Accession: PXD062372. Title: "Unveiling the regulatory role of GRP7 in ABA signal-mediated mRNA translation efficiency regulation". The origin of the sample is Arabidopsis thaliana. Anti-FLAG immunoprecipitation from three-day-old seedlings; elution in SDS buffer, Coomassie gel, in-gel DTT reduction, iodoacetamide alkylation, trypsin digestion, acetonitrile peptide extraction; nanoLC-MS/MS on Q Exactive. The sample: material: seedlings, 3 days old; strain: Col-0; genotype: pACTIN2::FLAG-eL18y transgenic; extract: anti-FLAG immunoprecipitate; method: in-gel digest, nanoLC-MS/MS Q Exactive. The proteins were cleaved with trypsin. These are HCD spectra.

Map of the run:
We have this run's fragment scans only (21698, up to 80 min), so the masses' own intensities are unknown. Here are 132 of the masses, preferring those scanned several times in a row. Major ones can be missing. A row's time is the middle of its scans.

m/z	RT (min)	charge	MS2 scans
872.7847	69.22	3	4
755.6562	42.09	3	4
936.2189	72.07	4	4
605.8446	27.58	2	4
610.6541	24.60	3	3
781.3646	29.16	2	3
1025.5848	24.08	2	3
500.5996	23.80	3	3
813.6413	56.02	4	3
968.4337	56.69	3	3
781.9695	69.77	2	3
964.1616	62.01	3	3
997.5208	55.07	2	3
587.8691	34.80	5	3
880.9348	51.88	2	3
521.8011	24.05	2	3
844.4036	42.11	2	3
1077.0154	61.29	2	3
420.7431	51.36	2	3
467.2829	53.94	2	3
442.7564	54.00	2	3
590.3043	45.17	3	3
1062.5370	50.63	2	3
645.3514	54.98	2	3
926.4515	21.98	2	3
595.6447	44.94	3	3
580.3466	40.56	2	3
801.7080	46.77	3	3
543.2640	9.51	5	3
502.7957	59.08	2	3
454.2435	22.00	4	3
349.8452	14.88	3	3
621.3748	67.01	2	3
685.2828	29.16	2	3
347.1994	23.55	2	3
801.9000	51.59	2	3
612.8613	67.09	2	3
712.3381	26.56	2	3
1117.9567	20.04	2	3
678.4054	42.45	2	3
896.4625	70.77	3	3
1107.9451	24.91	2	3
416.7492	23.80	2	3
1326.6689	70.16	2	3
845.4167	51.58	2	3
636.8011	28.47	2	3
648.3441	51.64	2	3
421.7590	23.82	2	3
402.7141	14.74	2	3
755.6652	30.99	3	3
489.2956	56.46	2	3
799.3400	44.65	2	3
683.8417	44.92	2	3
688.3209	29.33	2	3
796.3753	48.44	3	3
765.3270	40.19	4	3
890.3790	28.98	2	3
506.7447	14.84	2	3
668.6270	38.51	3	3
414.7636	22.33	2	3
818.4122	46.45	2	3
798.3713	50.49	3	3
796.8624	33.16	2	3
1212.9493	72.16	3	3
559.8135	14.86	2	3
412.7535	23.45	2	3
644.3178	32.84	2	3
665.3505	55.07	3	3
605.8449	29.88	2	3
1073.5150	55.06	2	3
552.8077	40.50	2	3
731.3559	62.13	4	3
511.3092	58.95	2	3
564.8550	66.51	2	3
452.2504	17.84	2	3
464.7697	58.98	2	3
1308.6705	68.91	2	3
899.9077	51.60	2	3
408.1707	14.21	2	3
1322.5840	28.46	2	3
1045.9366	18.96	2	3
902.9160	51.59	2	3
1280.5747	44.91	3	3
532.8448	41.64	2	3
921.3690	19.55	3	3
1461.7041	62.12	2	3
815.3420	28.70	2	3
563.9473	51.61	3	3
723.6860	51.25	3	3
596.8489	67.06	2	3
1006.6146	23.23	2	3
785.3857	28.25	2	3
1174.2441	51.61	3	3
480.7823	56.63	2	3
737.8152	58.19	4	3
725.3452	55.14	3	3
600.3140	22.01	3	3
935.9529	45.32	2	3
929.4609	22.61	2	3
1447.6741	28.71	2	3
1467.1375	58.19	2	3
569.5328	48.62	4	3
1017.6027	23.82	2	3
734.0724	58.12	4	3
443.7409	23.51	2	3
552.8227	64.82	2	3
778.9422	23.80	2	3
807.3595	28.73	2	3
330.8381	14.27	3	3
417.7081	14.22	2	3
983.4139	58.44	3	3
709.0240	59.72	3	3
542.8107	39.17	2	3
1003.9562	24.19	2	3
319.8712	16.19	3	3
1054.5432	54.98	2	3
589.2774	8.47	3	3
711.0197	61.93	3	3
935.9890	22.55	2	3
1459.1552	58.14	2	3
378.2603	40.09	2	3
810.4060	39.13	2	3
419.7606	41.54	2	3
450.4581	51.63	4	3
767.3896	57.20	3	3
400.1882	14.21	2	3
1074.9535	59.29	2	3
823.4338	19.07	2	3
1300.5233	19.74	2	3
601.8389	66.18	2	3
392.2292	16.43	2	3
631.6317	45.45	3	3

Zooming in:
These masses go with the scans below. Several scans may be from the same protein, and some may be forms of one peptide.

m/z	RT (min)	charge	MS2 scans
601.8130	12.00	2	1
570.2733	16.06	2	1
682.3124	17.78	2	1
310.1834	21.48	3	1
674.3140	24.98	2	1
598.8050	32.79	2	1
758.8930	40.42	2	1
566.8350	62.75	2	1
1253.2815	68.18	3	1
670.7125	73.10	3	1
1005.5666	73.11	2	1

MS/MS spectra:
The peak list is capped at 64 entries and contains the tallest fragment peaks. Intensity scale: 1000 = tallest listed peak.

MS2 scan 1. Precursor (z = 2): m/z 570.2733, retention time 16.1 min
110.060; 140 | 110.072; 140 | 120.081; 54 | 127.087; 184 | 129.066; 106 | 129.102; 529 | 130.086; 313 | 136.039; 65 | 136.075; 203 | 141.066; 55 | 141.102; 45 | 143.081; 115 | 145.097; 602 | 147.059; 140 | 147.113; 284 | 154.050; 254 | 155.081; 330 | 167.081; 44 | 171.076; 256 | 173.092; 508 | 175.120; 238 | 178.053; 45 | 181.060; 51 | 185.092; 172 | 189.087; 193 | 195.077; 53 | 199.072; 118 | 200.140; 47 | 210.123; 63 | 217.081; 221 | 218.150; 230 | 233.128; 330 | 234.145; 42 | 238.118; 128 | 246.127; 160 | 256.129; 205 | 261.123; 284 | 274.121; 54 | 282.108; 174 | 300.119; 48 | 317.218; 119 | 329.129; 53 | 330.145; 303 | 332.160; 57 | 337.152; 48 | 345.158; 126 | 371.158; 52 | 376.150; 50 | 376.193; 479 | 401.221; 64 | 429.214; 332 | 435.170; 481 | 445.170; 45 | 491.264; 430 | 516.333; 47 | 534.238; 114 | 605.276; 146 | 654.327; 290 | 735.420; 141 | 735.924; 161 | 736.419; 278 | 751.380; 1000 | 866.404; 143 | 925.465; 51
Peak labels:
* 129.102 = y1-H2O
* 130.086 = y1-NH3
* 136.075 = imm(Y)
* 145.097 = a2
* 147.113 = y1
* 155.081 = b2-H2O
* 173.092 = b2
* 189.087 = int(TD-CO)
* 199.072 = int(TD-H2O)
* 200.140 = y2-H2O
* 217.081 = int(TD)
* 218.150 = y2
* 233.128 = int(PY-CO)
* 246.127 = int(C[Propionamide]V-CO)
* 256.129 = b3-H2O
* 261.123 = int(PY)
* 274.121 = int(C[Propionamide]V)
* 317.218 = y3
* 345.158 = int(C[Propionamide]VA)
* 371.158 = b4-H2O
* 376.150 = int(DPY)
* 376.193 = y6²⁺
* 435.170 = int(PYC[Propionamide])
* 491.264 = y4
* 534.238 = int(PYC[Propionamide]V)
* 605.276 = int(PYC[Propionamide]VA)
* 654.327 = y5
* 751.380 = y6
* 866.404 = y7
Possible peptides:
1) ATTDPYC[Propionamide]VAK	90%
Protein: FT-interacting protein 1 (FTIP1, Q9FL59)

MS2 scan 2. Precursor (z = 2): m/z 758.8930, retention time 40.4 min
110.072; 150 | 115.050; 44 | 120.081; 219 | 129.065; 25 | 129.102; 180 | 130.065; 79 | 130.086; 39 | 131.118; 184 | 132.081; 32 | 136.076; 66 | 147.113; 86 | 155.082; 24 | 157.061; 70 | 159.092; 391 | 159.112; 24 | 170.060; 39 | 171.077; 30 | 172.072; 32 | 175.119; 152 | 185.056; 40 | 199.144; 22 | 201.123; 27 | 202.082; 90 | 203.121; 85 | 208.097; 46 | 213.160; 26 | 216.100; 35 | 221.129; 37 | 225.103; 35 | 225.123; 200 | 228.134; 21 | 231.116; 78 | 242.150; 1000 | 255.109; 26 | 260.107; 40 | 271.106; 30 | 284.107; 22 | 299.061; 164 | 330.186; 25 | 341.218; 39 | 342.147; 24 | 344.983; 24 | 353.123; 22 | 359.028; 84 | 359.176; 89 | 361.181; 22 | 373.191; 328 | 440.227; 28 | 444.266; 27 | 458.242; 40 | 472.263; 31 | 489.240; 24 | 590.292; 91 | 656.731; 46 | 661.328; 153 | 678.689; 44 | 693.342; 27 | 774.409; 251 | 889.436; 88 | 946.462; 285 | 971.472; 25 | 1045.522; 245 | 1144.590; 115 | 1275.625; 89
Peak labels:
* 175.119 = y1
* 199.144 = int(VV)
* 203.121 = int(MV-CO)
* 225.123 = b2-NH3
* 231.116 = int(MV)
* 242.150 = b2
* 260.107 = int(QM)
* 330.186 = int(MVV)
* 359.176 = int(QMV)
* 361.181 = y3
* 373.191 = b3
* 444.266 = a4
* 458.242 = int(QMVV)
* 472.263 = b4
* 489.240 = y4
* 590.292 = y5
* 661.328 = y6
* 693.342 = y13-H2O²⁺
* 774.409 = y7
* 889.436 = y8
* 946.462 = y9
* 1045.522 = y10
* 1144.590 = y11
* 1275.625 = y12
Possible peptides:
1) IQMVVGDIATQGER	99%
Protein: FT-interacting protein 1 (FTIP1, Q9FL59)

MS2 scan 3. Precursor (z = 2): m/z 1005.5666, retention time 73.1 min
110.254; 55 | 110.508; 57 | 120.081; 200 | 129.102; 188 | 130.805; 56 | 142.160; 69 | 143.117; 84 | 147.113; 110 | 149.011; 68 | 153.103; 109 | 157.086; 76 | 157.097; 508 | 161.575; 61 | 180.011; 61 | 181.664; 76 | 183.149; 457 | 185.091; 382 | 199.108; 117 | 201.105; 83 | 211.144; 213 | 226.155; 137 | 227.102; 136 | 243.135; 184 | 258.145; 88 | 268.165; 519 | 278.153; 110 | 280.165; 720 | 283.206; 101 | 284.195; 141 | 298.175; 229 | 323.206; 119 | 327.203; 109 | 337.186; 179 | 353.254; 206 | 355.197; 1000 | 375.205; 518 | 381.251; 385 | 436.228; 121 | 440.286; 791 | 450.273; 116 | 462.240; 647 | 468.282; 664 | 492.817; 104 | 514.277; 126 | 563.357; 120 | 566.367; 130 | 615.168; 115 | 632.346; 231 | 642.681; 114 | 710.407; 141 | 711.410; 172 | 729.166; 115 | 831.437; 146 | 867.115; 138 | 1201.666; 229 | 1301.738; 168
Peak labels:
* 129.102 = y1-H2O
* 147.113 = y1
* 157.097 = a2
* 183.149 = int(PI-CO)
* 185.091 = b2
* 211.144 = int(PI)
* 243.135 = int(LE)
* 258.145 = int(GLS)
* 268.165 = int(PIG)
* 278.153 = y2
* 280.165 = b3-H2O
* 284.195 = int(IGI)
* 298.175 = b3
* 327.203 = a4
* 337.186 = b4-H2O
* 355.197 = b4
* 375.205 = y3
* 381.251 = int(PIGI)
* 440.286 = a5
* 450.273 = b5-H2O
* 462.240 = y4
* 468.282 = b5
* 563.357 = b6-H2O
* 632.346 = y6
* 710.407 = b7
* 831.437 = y8
* 1201.666 = y12
Possible peptides:
1) SPIGILEVGILSAQGLSPMK	99%
Protein: FT-interacting protein 1 (FTIP1, Q9FL59)

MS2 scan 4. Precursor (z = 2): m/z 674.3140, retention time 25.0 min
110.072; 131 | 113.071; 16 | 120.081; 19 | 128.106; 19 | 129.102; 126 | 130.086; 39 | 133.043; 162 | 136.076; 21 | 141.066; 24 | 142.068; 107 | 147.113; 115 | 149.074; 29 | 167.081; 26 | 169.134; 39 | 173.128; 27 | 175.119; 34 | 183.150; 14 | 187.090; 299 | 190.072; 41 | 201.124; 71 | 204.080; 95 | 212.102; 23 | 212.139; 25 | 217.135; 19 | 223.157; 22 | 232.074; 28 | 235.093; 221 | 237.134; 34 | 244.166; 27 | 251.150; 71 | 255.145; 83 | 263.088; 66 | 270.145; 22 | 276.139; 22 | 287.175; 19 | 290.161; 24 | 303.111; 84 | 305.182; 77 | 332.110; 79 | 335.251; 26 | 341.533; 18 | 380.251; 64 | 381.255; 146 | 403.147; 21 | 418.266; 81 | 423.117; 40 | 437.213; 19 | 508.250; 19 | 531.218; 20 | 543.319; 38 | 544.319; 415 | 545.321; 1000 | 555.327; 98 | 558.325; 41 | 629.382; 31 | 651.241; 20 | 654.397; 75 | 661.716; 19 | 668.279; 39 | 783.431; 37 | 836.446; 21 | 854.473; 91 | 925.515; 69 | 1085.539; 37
Peak labels:
* 110.072 = imm(H)
* 129.102 = y1-H2O
* 130.086 = y1-NH3
* 133.043 = imm(C(cam))
* 147.113 = y1
* 235.093 = a2
* 263.088 = b2
* 287.175 = y3-H2O
* 303.111 = int(C[Carbamidomethyl]AA)
* 305.182 = y3
* 418.266 = y4
* 423.117 = b3
* 437.213 = int(AEVH)
* 555.327 = y5
* 654.397 = y6
* 783.431 = y7
* 854.473 = y8
* 925.515 = y9
* 1085.539 = y10
Possible peptides:
1) MMC[Carbamidomethyl]AAEVHLGTK	99%
Protein: Small ribosomal subunit protein uS2z (RPSaA, Q08682)

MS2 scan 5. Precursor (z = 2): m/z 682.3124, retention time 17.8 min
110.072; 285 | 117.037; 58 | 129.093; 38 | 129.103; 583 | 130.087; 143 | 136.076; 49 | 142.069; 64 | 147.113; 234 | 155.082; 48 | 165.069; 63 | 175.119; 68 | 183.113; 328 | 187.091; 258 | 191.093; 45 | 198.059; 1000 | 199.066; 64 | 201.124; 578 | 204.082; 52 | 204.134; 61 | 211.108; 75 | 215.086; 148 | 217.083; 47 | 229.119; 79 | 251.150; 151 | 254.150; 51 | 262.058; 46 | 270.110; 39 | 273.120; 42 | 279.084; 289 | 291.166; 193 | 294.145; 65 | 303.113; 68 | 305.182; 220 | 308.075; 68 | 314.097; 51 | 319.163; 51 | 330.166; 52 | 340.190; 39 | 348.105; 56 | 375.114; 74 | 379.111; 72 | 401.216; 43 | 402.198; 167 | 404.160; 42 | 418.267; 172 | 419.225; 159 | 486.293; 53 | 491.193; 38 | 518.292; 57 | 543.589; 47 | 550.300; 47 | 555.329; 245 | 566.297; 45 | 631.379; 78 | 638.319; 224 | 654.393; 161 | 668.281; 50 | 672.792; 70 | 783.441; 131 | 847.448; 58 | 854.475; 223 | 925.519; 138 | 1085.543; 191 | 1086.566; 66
Relative to scan 4, this peptide measures about 16.00 Da heavier. Recurring here: scan 4's y3, y4, y5, y6, y7, y8, y9 and y10. Moved by the same mass: that scan's b2 to 279.084.
Peak labels:
* 110.072 = imm(H)
* 129.103 = y1-H2O
* 130.087 = y1-NH3
* 147.113 = y1
* 215.086 = b2-CH4SO
* 279.084 = b2
* 303.113 = int(C[Carbamidomethyl]AA)
* 305.182 = y3
* 375.114 = b3-CH4SO
* 379.111 = int(M[Oxidation]C[Carbamidomethyl]A)
* 418.267 = y4
* 419.225 = y8-NH3²⁺
* 555.329 = y5
* 654.393 = y6
* 783.441 = y7
* 854.475 = y8
* 925.519 = y9
* 1085.543 = y10
Possible peptides:
1) MM[Oxidation]C[Carbamidomethyl]AAEVHLGTK	75%
2) M[Oxidation]MC[Carbamidomethyl]AAEVHLGTK	25%
Protein: Small ribosomal subunit protein uS2z (RPSaA, Q08682)

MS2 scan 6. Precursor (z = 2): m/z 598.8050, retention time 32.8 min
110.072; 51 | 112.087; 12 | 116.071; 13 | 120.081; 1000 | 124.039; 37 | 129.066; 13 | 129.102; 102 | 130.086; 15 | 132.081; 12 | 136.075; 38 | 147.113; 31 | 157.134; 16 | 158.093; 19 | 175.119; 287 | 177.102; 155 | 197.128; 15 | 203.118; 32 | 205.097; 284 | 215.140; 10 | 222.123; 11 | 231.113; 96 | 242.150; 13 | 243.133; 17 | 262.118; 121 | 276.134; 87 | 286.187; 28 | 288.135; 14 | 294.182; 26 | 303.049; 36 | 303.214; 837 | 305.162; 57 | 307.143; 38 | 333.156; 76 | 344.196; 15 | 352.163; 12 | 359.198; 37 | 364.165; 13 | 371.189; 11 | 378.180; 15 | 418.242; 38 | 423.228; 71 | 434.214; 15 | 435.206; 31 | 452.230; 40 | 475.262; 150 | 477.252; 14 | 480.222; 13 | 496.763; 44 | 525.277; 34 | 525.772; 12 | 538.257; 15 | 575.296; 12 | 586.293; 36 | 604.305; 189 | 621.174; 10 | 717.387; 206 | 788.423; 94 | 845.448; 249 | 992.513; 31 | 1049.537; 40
Peak labels:
* 112.087 = imm(R-NH3)
* 120.081 = imm(F)
* 129.066 = int(GA)
* 158.093 = y1-NH3
* 175.119 = y1
* 177.102 = a2
* 205.097 = b2
* 215.140 = int(LE-CO)
* 242.150 = int(GAL)
* 243.133 = int(LE)
* 262.118 = int(GFG)
* 276.134 = int(FGA)
* 286.187 = y2-NH3
* 303.214 = y2
* 333.156 = int(GFGA)
* 352.163 = b3
* 359.198 = y6²⁺
* 371.189 = int(GALE)
* 418.242 = y3
* 423.228 = y8²⁺
* 452.230 = a5
* 475.262 = y4
* 480.222 = b5
* 496.763 = y9²⁺
* 525.277 = y10²⁺
* 575.296 = b6-H2O
* 586.293 = y5-H2O
* 604.305 = y5
* 717.387 = y6
* 788.423 = y7
* 845.448 = y8
* 992.513 = y9
* 1049.537 = y10
Possible peptides:
1) FGFGALEGDKR	99%
Protein: FT-interacting protein 1 (FTIP1, Q9FL59)

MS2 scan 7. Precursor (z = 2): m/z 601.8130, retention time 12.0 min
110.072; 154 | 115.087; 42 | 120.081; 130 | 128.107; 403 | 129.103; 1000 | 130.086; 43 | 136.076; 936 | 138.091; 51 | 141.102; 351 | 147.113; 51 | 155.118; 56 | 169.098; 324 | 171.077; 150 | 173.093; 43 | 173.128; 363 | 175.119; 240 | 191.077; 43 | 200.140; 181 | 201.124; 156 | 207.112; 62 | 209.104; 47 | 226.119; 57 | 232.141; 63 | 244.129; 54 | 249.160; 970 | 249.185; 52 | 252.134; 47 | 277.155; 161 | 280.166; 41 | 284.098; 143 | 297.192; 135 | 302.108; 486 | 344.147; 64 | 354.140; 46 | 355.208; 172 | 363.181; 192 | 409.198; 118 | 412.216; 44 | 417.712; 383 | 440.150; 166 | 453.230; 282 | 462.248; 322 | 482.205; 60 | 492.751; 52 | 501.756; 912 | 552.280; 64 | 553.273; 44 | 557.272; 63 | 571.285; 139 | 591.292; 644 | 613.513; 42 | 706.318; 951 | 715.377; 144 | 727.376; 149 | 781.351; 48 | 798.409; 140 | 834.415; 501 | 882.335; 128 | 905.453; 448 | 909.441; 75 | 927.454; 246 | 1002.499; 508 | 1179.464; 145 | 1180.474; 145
Peak labels:
* 141.102 = int(PA-CO)
* 169.098 = int(PA)
* 173.128 = a2
* 175.119 = y1
* 200.140 = int(AK)
* 201.124 = b2
* 232.141 = y2
* 244.129 = int(KD)
* 249.160 = b5²⁺
* 280.166 = b3-H2O
* 297.192 = int(PAK)
* 344.147 = int(DEV)
* 363.181 = y3
* 409.198 = y7-NH3²⁺
* 412.216 = b8-NH3²⁺
* 417.712 = y7²⁺
* 453.230 = y8²⁺
* 462.248 = y4
* 492.751 = y9-H2O²⁺
* 501.756 = y9²⁺
* 552.280 = y10²⁺
* 591.292 = y5
* 706.318 = y6
* 834.415 = y7
* 905.453 = y8
* 1002.499 = y9
Possible peptides:
1) VTPAKDEVMGR	99%
Protein: FT-interacting protein 1 (FTIP1, Q9FL59)

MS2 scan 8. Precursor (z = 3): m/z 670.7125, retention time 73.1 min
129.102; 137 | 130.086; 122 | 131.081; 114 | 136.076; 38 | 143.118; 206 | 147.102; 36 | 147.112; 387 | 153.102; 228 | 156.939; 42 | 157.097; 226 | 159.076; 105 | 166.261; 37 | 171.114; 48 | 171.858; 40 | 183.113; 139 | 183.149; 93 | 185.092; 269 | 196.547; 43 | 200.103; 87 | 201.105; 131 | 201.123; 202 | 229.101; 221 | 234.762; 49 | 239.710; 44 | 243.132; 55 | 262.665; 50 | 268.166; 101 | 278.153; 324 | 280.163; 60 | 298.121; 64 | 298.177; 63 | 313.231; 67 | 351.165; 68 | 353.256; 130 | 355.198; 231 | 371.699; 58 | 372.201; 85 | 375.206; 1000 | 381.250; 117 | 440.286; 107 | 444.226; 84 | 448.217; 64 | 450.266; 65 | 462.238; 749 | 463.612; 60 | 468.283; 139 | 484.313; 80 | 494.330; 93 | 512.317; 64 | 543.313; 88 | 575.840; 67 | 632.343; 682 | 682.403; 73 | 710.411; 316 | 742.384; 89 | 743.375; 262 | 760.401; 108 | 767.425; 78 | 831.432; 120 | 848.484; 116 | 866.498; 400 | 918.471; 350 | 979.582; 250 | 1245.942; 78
The same neutral mass as scan 3, at another charge and at about the same time. The peaks in common include that scan's b5, b7, y1, y2, y3, y4, y6 and y8.
Peak labels:
* 129.102 = y1-H2O
* 130.086 = y1-NH3
* 131.081 = int(SA-CO)
* 143.118 = int(IG-CO)
* 147.112 = y1
* 157.097 = a2
* 159.076 = int(SA)
* 171.114 = int(IG)
* 183.113 = int(LS-H2O)
* 185.092 = b2
* 200.103 = int(AQ)
* 201.105 = int(PM-CO)
* 201.123 = int(LS)
* 229.101 = int(PM)
* 243.132 = int(LE)
* 268.166 = int(PIG)
* 278.153 = y2
* 280.163 = b3-H2O
* 298.177 = b3
* 355.198 = b4
* 371.699 = y7-H2O²⁺
* 375.206 = y3
* 381.250 = int(PIGI)
* 440.286 = a5
* 444.226 = y4-H2O
* 450.266 = b5-H2O
* 462.238 = y4
* 468.283 = b5
* 494.330 = int(PIGIL)
* 632.343 = y6
* 710.411 = b7
* 743.375 = y7-NH3
* 760.401 = y7
* 831.432 = y8
* 848.484 = b9-H2O
* 866.498 = b9
* 918.471 = y9
* 979.582 = b10
Possible peptides:
1) SPIGILEVGILSAQGLSPMK	99%
Protein: FT-interacting protein 1 (FTIP1, Q9FL59)

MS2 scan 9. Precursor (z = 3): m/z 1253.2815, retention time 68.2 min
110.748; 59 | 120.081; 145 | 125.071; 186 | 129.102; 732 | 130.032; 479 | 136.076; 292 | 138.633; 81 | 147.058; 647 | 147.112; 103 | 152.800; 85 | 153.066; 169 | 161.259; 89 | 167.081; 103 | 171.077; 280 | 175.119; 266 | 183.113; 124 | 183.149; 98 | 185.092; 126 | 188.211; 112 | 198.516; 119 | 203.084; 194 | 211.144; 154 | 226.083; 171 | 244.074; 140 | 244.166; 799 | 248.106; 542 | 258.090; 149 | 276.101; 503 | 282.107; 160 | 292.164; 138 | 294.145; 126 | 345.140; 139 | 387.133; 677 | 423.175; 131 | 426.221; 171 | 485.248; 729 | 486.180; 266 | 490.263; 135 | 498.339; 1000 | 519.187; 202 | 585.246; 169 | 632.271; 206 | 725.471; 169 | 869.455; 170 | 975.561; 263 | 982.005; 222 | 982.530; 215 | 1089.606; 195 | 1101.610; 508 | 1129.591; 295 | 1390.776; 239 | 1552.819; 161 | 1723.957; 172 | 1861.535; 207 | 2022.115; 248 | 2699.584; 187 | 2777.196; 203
Peak labels:
* 136.076 = imm(Y)
* 147.058 = a1
* 175.119 = y1
* 248.106 = a2
* 258.090 = b2-H2O
* 276.101 = b2
* 345.140 = int(TEN)
* 387.133 = b3-H2O
* 486.180 = int(PSDAD)
* 498.339 = y4
* 519.187 = b4
* 632.271 = b5
* 725.471 = y6
* 975.561 = y8
* 1089.606 = y9
* 1390.776 = y12
Possible peptides:
1) C[Propionamide]TENLDDPSDADVYKPSLGYISTLNSYNLPILR	40%
Protein: 12S seed storage protein CRB (CRB, P15456), if the peptide is right

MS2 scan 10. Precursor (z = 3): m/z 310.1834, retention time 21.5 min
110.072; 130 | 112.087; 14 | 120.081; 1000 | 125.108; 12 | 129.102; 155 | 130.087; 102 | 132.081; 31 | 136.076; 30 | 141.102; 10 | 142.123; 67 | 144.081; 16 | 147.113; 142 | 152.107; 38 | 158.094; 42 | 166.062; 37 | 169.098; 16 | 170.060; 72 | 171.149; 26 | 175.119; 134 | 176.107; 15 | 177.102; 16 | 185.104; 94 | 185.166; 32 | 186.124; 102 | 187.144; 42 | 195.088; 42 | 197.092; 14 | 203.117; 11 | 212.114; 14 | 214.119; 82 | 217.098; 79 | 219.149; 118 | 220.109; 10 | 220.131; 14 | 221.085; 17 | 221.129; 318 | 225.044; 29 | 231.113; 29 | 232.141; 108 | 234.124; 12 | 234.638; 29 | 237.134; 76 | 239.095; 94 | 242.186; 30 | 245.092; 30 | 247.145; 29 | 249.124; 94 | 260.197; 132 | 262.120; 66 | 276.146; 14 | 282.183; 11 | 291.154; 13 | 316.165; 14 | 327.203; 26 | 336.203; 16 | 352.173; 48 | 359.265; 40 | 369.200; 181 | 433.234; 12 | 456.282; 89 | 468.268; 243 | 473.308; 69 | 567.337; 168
Peak labels:
* 110.072 = imm(H)
* 112.087 = imm(R-NH3)
* 120.081 = imm(F)
* 158.094 = y1-NH3
* 175.119 = y1
* 185.104 = y3²⁺
* 187.144 = a2
* 195.088 = int(HG)
* 219.149 = int(FV-CO)
* 221.129 = int(TF-CO)
* 231.113 = int(TF-H2O)
* 232.141 = y2
* 234.638 = y4²⁺
* 237.134 = int(VH)
* 247.145 = int(FV)
* 249.124 = int(TF)
* 336.203 = int(VVH)
* 352.173 = y3-NH3
* 369.200 = y3
* 468.268 = y4
* 567.337 = y5
Possible peptides:
1) LTFVVHGR	99%
Protein: 12S seed storage protein CRB (CRB, P15456)

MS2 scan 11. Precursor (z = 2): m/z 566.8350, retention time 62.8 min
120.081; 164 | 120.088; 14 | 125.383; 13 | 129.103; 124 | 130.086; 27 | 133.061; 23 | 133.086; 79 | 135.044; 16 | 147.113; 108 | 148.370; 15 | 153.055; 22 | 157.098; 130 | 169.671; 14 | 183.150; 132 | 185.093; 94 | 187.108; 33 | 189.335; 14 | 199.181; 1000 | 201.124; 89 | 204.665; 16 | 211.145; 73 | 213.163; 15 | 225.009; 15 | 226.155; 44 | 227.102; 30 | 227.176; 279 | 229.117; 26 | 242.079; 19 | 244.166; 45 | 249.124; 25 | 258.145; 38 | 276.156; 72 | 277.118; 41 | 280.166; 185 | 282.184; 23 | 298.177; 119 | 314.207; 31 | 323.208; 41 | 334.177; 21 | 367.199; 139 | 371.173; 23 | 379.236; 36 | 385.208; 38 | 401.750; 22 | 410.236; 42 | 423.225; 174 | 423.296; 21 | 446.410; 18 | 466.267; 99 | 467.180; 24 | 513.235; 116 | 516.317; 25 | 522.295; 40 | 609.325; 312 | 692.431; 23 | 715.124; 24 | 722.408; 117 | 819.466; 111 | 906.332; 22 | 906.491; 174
Peak labels:
* 120.081 = imm(F)
* 129.103 = y1-H2O
* 130.086 = y1-NH3
* 147.113 = y1
* 157.098 = int(SP-CO)
* 183.150 = int(PL-CO)
* 185.093 = int(SP)
* 187.108 = int(SV)
* 199.181 = a2
* 201.124 = int(IS)
* 211.145 = int(PL)
* 227.176 = b2
* 249.124 = int(FE-CO)
* 258.145 = y2-H2O
* 276.156 = y2
* 277.118 = int(FE)
* 280.166 = int(ISP-H2O)
* 298.177 = int(ISP)
* 314.207 = b3
* 334.177 = int(SVF)
* 385.208 = int(SPLS)
* 410.236 = y7²⁺
* 423.225 = y3
* 522.295 = y4
* 609.325 = y5
* 692.431 = b7-H2O
* 722.408 = y6
* 819.466 = y7
* 906.491 = y8
Possible peptides:
1) LISPLSVFEK	99%
Protein: FT-interacting protein 1 (FTIP1, Q9FL59)

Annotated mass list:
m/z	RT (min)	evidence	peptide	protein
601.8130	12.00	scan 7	VTPAKDEVMGR	FTIP1
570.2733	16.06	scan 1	ATTDPYC[Propionamide]VAK	FTIP1
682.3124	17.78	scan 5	MM[Oxidation]C[Carbamidomethyl]AAEVHLGTK (site uncertain)	RPSaA
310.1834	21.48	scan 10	LTFVVHGR	CRB
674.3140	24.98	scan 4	MMC[Carbamidomethyl]AAEVHLGTK	RPSaA
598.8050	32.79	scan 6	FGFGALEGDKR	FTIP1
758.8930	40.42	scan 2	IQMVVGDIATQGER	FTIP1
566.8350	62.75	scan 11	LISPLSVFEK	FTIP1
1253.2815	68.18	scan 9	C[Propionamide]TENLDDPSDADVYKPSLGYISTLNSYNLPILR (only a guess)	CRB, if the peptide is right
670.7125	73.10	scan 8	SPIGILEVGILSAQGLSPMK	FTIP1
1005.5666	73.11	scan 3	SPIGILEVGILSAQGLSPMK	FTIP1

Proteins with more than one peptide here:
- Scans 1, 2, 3, 6, 7, 8 and 11: 6 peptides of FT-interacting protein 1 (FTIP1, Q9FL59). These scans cover residues 289-309, 326-336, 378-397, 403-412 and 709-722 of its 794 residues.